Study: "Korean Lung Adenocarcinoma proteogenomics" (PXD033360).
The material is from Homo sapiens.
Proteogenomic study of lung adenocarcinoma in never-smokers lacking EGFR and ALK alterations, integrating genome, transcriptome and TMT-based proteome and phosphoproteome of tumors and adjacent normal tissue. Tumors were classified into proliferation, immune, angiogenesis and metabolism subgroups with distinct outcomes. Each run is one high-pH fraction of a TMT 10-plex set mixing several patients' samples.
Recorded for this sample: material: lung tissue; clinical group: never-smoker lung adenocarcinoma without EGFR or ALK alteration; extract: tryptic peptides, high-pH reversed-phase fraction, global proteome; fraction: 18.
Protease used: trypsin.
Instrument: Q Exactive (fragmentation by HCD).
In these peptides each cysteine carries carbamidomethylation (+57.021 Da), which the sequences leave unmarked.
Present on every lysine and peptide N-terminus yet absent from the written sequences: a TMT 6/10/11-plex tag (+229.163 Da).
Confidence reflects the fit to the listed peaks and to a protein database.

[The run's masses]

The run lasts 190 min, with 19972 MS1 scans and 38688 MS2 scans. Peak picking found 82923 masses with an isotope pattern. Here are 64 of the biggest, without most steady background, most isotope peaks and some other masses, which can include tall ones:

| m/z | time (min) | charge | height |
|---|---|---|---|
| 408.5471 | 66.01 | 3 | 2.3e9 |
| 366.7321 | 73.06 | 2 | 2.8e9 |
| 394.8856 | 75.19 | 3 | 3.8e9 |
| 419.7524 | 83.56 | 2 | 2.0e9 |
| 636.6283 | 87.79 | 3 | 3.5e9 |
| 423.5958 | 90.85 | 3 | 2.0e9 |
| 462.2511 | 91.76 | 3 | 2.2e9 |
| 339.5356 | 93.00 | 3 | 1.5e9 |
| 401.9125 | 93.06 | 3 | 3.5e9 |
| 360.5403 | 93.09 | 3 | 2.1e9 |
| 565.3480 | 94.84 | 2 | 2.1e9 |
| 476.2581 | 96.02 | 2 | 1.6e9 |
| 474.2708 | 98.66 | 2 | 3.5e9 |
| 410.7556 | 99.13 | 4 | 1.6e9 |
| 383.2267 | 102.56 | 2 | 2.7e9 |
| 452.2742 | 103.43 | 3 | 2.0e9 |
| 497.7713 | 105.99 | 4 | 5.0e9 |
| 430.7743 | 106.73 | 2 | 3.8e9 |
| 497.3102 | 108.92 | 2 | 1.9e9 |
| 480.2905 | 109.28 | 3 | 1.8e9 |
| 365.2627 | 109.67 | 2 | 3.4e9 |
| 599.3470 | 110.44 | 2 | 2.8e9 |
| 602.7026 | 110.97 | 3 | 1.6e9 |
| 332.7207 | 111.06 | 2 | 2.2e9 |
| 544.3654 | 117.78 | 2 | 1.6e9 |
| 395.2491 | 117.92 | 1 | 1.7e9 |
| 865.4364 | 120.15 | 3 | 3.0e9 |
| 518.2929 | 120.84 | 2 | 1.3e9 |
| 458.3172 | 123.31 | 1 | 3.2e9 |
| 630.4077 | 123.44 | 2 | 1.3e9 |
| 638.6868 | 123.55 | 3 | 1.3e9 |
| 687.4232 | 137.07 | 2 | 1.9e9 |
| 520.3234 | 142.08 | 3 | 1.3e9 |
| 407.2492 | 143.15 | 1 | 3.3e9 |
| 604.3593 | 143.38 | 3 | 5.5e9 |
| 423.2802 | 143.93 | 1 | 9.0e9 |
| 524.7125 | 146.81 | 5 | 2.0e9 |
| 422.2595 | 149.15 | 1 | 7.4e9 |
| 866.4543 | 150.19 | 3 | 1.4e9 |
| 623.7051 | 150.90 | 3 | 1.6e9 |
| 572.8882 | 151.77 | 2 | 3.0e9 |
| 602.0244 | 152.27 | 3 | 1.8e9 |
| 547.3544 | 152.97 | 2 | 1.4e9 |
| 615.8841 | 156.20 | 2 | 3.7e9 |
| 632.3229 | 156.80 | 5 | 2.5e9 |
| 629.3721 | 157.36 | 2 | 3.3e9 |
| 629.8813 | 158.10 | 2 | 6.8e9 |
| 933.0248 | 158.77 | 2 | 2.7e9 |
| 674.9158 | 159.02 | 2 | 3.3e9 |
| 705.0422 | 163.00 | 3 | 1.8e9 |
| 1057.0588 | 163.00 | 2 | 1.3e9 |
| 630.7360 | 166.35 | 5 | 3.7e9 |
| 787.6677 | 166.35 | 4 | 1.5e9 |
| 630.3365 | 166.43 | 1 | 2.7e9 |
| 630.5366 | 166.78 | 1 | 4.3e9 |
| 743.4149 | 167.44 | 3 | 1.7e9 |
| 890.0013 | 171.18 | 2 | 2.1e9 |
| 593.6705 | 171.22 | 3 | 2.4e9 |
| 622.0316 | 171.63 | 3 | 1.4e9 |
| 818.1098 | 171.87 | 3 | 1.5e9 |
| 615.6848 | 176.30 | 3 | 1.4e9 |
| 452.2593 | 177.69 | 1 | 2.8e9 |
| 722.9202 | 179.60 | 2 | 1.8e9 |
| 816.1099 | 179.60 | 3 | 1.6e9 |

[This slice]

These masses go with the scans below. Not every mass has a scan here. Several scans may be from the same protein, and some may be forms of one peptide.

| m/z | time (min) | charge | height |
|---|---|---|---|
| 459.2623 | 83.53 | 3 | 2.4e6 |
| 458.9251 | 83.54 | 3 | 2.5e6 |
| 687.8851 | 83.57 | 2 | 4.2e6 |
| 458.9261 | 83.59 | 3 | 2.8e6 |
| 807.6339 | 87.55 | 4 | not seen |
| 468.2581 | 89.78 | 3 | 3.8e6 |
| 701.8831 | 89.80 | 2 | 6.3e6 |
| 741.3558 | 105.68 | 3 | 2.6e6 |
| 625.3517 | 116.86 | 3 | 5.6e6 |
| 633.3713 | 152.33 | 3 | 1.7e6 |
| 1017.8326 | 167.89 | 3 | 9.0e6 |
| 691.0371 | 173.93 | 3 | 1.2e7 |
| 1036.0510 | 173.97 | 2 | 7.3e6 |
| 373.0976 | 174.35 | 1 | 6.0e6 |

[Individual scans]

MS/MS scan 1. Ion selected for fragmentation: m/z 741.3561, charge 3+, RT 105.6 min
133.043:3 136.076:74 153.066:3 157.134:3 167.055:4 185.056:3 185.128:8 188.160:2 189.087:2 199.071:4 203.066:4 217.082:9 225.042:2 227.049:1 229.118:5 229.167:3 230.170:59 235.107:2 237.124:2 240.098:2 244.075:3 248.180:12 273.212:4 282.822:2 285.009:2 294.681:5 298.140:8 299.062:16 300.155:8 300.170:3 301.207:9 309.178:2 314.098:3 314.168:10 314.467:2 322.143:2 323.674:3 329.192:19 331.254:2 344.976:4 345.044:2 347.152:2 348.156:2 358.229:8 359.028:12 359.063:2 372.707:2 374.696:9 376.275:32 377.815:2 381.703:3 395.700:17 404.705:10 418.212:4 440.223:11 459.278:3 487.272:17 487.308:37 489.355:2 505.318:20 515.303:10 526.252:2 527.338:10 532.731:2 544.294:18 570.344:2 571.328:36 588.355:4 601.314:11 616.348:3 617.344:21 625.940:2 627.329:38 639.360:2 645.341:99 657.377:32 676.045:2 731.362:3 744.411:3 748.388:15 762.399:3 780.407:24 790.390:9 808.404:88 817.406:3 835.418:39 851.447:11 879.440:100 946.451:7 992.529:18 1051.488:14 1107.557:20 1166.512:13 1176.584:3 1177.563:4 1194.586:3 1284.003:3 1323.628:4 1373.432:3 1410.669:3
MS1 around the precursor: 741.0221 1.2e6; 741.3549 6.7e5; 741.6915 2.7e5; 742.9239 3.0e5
Assignments: y1 376.275; y2 505.318; b1 301.207; b2 358.229; b3 487.272; b4 544.294; b5 645.341; b6 808.404; b7 879.440; b8 992.529; b9 1107.557; b10 1194.586; b11 1323.628; b12 1410.669; y2-H2O 487.308; y3-CH4SO 588.355; y4-CH4SO 748.388; y5-CH4SO 835.418; y7-CH4SO 1051.488; b5-H2O 627.329; b6-H2O 790.390; b10-H2O 1176.584; a1 273.212; a3 459.278; a5 617.344; a6 780.407; a7 851.447; int AL-CO 157.134; int DS-H2O 185.056; int AL 185.128; int SE-CO 189.087; int SE-H2O 199.071; int DS 203.066; int SE 217.082; int LD 229.118; int YA 235.107; int ALD 300.155; Imm-C(cam) 133.043; Imm-Y 136.076; whole tag 230.170
Candidate peptides:
  AGEGTYALDSESCM(+15.99)EK | 90%

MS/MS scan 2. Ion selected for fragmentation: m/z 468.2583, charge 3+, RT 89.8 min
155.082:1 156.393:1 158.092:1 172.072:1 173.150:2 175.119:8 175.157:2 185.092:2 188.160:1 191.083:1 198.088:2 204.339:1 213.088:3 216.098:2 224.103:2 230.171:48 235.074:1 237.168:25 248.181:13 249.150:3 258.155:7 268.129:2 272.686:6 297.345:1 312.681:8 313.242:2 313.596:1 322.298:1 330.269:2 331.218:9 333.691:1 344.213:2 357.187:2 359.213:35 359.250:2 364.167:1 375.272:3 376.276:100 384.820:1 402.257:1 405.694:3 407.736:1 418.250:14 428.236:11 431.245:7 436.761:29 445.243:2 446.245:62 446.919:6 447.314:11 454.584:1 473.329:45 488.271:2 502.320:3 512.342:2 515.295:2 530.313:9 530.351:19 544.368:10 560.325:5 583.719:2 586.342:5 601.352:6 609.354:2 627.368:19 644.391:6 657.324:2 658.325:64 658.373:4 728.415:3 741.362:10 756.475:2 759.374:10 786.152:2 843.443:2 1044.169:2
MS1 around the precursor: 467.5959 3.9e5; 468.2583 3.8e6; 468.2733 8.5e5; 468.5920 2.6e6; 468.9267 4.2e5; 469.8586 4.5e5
Assignments: y1 376.276; y2 473.329; y2++ 237.168; y3 530.351; y4 644.391; b1 359.213; b2 446.245; b4 658.325; b5 759.374; y1-NH3 359.250; y3-H2O 512.342; y4-NH3 627.368; y5-NH3 728.415; y6-NH3 843.443; b2-H2O 428.236; b5-H2O 741.362; a1 331.218; a2 418.250; int GP 155.082; int NG 172.072; int SP 185.092; int TN-H2O 198.088; int PD 213.088; int TN 216.098; whole tag 230.171
Candidate peptides:
  ESPDTNGPK | 99%

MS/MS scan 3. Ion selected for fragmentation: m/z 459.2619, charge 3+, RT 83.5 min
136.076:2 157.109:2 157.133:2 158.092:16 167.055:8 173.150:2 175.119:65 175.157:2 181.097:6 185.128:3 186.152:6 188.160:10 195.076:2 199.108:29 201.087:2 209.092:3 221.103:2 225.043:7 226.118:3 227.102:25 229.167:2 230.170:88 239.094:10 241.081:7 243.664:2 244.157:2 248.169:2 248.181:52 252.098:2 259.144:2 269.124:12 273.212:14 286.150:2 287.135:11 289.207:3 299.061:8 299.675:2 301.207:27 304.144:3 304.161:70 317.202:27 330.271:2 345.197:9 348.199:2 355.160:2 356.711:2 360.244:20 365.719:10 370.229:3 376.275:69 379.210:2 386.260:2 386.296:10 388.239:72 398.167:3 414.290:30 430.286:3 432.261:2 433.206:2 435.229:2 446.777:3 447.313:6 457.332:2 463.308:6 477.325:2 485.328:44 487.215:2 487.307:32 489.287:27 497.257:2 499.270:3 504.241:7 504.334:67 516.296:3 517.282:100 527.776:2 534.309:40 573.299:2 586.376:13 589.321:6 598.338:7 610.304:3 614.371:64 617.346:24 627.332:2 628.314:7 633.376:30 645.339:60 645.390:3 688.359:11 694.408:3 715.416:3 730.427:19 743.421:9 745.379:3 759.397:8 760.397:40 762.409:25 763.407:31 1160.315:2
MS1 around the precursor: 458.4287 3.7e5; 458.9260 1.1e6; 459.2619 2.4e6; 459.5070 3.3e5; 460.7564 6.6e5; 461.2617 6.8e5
Assignments: y1 376.275; y2 504.334; y3 633.376; y4 730.427; y4++ 365.719; b1 317.202; b2 388.239; b3 517.282; b4 645.339; y2-NH3 487.307; y2-NH3++ 244.157; y4-H2O++ 356.711; b2-H2O 370.229; b3-H2O 499.270; b4-H2O 627.332; b4-NH3 628.314; a1 289.207; a2 360.244; a3 489.287; a4 617.346; int EQP 355.160; whole tag 230.170
Candidate peptides:
  SAEQPEQK selected as M+1 | 99%

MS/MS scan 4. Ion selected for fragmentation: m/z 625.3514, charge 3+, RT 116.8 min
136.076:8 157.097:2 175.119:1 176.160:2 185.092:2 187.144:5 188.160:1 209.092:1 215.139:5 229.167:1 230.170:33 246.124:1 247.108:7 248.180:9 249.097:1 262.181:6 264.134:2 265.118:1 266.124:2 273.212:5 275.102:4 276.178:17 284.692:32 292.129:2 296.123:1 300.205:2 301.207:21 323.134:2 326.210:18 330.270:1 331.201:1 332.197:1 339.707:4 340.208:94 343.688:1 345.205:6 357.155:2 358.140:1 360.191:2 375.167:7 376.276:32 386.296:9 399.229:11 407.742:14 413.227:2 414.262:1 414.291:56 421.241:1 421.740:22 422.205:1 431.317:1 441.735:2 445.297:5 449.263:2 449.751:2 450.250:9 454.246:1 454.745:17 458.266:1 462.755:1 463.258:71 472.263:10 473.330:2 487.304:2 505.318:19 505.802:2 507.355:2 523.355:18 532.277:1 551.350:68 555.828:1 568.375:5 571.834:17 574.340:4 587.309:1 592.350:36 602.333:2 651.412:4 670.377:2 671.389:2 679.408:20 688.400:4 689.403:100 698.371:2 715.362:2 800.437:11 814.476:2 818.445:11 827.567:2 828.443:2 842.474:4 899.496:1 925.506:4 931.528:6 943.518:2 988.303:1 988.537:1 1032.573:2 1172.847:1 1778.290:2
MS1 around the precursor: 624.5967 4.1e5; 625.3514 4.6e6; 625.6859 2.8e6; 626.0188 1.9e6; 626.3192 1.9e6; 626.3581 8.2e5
Assignments: y1 376.276; y2 505.318; y3 592.350; y4 689.403; y4++ 345.205; y5 818.445; y6 931.528; y7 1032.573; b1 301.207; b2 414.291; b3 551.350; b3++ 276.178; b4 679.408; b4++ 340.208; b5 842.474; b5++ 421.740; b6 943.518; b6++ 472.263; y2-H2O 487.304; y3-H2O 574.340; y4-H2O 671.389; y5-H2O 800.437; b4-H2O++ 331.201; b5-NH3++ 413.227; b6-H2O 925.506; b6-H2O++ 463.258; a1 273.212; a2 386.296; a3 523.355; a4 651.412; a5 814.476; int PS-CO 157.097; int PS 185.092; int TL-CO 187.144; int TL 215.139; int YT-H2O 247.108; int QY-CO 264.134; int YT 265.118; int HQ 266.124; int QY 292.129; Imm-Y 136.076; whole tag 230.170
Candidate peptides:
  ALHQYTLEPSEK | 99%

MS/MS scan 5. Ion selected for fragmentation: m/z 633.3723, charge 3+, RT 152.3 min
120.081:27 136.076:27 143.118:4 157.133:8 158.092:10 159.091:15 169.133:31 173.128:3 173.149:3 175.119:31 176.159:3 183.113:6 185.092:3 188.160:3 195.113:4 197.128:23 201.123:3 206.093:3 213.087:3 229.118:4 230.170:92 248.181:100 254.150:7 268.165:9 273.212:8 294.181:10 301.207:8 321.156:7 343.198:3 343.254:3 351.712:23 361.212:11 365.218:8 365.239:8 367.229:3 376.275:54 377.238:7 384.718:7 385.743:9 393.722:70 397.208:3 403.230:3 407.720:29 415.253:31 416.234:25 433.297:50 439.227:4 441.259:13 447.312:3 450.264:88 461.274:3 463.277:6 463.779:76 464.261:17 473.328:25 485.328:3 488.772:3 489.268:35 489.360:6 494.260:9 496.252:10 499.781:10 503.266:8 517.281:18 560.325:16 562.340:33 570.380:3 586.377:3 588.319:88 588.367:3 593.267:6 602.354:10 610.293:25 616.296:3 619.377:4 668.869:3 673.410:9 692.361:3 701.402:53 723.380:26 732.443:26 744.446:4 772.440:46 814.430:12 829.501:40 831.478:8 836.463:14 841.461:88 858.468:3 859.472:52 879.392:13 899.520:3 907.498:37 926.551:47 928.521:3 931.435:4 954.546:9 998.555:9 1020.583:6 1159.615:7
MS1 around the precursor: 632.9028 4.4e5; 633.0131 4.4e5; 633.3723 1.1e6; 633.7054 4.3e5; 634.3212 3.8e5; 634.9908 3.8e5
Assignments: y1 376.275; y2 433.297; y3 562.340; y5 732.443; y6 829.501; y6++ 415.253; y7 926.551; y7++ 463.779; b1 301.207; b2 416.234; b3 517.281; b4 588.319; b5 701.402; b6 772.440; b7 859.472; b7-H2O 841.461; b8-H2O 954.546; a1 273.212; a4 560.325; a5 673.410; a6 744.446; a7 831.478; int PV-CO 169.133; int SI-CO 173.128; int SI-H2O 183.113; int PP 195.113; int PV 197.128; int SI 201.123; int PVA 268.165; int PPV 294.181; int ALAS 343.198; int PPVA 365.218; int PVAE 397.208; int PPVAE 494.260; whole tag 230.170
Candidate peptides:
  ADTALASIPPVAEGK | 99%

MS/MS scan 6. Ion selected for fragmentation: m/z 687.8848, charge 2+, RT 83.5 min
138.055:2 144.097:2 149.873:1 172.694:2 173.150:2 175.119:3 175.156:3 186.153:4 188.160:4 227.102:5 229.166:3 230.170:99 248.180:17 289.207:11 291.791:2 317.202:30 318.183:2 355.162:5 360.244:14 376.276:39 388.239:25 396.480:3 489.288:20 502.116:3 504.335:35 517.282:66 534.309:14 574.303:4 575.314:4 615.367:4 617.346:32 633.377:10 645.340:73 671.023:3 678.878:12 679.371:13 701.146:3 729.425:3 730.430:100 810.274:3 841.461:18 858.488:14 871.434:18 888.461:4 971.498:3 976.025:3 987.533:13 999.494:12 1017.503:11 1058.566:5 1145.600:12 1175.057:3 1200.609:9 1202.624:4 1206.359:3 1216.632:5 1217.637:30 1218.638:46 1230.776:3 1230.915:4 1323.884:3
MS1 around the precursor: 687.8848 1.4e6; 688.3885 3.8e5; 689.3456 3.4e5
Assignments: y1 376.276; y2 504.335; y3 633.377; y4 730.430; y5 858.488; y6 987.533; y7 1058.566; b1 317.202; b2 388.239; b3 517.282; b4 645.340; b6 871.434; b7 999.494; y3-H2O 615.367; y5-NH3 841.461; a1 289.207; a2 360.244; a3 489.288; a4 617.346; a7 971.498; precursor-H2O++ 678.878; precursor-NH3++ 679.371; int PE 227.102; int EQP 355.162; whole tag 230.170
Candidate peptides:
  SAEQPEQK | 99%

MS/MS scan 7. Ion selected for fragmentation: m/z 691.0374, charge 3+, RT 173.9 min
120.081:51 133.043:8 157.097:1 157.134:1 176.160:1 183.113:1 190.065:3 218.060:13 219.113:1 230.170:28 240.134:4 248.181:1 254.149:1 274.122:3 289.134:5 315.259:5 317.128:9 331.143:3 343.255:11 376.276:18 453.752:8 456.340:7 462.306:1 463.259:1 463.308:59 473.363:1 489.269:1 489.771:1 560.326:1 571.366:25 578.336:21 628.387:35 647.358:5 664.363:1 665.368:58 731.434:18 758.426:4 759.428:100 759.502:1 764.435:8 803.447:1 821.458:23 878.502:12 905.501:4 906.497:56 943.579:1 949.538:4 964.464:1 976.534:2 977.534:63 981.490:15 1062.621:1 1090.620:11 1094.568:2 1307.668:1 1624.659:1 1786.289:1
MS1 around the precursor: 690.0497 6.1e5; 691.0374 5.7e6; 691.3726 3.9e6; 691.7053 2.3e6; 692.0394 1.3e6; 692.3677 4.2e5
Assignments: y1 376.276; y2 463.308; y3 578.336; y4 665.368; y5 764.435; y6 821.458; y7 981.490; y8 1094.568; b1 343.255; b2 456.340; b3 571.366; b4 628.387; b5 759.428; b6 906.497; b7 977.534; b8 1090.620; b10 1307.668; y3-H2O 560.326; y4-H2O 647.358; y6-H2O 803.447; y7-NH3 964.464; a1 315.259; a5 731.434; a6 878.502; a7 949.538; a8 1062.621; int GV 157.097; int CG-CO 190.065; int CG 218.060; int FA 219.113; int IC 274.122; int CGV 317.128; int ICG 331.143; Imm-F 120.081; Imm-C(cam) 133.043; whole tag 230.170
Candidate peptides:
  ILDGMFAICGVSDSK | 99%

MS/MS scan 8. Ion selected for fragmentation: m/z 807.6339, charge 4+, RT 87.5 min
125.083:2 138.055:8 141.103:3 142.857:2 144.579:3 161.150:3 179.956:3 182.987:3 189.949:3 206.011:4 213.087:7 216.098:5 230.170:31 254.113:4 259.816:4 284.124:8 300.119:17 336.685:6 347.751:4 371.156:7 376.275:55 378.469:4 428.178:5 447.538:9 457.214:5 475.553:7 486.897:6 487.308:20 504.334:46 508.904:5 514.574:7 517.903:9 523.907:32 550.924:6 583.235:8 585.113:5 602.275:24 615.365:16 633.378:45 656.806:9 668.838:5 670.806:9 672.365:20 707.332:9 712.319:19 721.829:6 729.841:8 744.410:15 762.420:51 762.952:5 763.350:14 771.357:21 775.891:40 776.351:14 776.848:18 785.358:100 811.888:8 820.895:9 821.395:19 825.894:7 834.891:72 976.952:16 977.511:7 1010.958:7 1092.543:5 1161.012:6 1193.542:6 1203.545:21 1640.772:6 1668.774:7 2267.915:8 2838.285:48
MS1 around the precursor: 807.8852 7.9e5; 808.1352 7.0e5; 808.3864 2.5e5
Assignments: y1 376.275; y2 504.334; y3 633.378; y4 762.420; y6 977.511; y7 1092.543; b5 672.365; b5++ 336.685; b10 1203.545; b10++ 602.275; b11++ 670.806; b11+++ 447.538; b13++ 785.358; b13+++ 523.907; b14 1668.774; b14++ 834.891; y2-NH3 487.308; y3-H2O 615.365; y4-H2O 744.410; y13-H2O++ 820.895; y13-NH3++ 821.395; b7-NH3++ 457.214; b12-H2O++ 712.319; b13-H2O++ 776.351; b13-NH3++ 776.848; b14-H2O++ 825.894; b18-H2O++ 1010.958; b21-NH3++ 1161.012; a14 1640.772; int PD 213.087; int SQ 216.098; int PAD 284.124; int DSP 300.119; int PADS 371.156; int PDSQ 428.178; int PADSPD 583.235; whole tag 230.170
Candidate peptides:
  RGGGDEESGEHTQVPADSPDSQEEQK | 90%

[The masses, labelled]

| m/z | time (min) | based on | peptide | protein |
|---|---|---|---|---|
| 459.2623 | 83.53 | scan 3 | SAEQPEQK selected as M+1 | AKAP12 |
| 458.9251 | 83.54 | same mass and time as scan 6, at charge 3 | SAEQPEQK | AKAP12 |
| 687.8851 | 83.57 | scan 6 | SAEQPEQK | AKAP12 |
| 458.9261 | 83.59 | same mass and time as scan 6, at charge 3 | SAEQPEQK | AKAP12 |
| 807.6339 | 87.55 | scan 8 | RGGGDEESGEHTQVPADSPDSQEEQK | AKAP12 |
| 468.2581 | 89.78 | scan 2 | ESPDTNGPK | AKAP12 |
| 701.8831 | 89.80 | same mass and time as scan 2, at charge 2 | ESPDTNGPK | AKAP12 |
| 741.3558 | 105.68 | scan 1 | AGEGTYALDSESCM(+15.99)EK | PES1 |
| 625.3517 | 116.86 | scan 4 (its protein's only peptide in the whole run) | ALHQYTLEPSEK | COPG2 (rests on one peptide) |
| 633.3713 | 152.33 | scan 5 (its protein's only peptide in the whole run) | ADTALASIPPVAEGK | OTUD4 (rests on one peptide) |
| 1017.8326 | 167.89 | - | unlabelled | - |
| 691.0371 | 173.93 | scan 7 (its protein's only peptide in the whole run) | ILDGMFAICGVSDSK | HARS1 (rests on one peptide) |
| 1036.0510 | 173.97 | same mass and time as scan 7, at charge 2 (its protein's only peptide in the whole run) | ILDGMFAICGVSDSK | HARS1 (rests on one peptide) |
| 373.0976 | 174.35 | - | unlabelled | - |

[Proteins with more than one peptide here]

- Scans 2, 3, 6 and 8: 3 peptides of A-kinase anchor protein 12 (AKAP12, Q02952). These scans cover residues 537-562, 868-875 and 1726-1734 of its 1782 residues.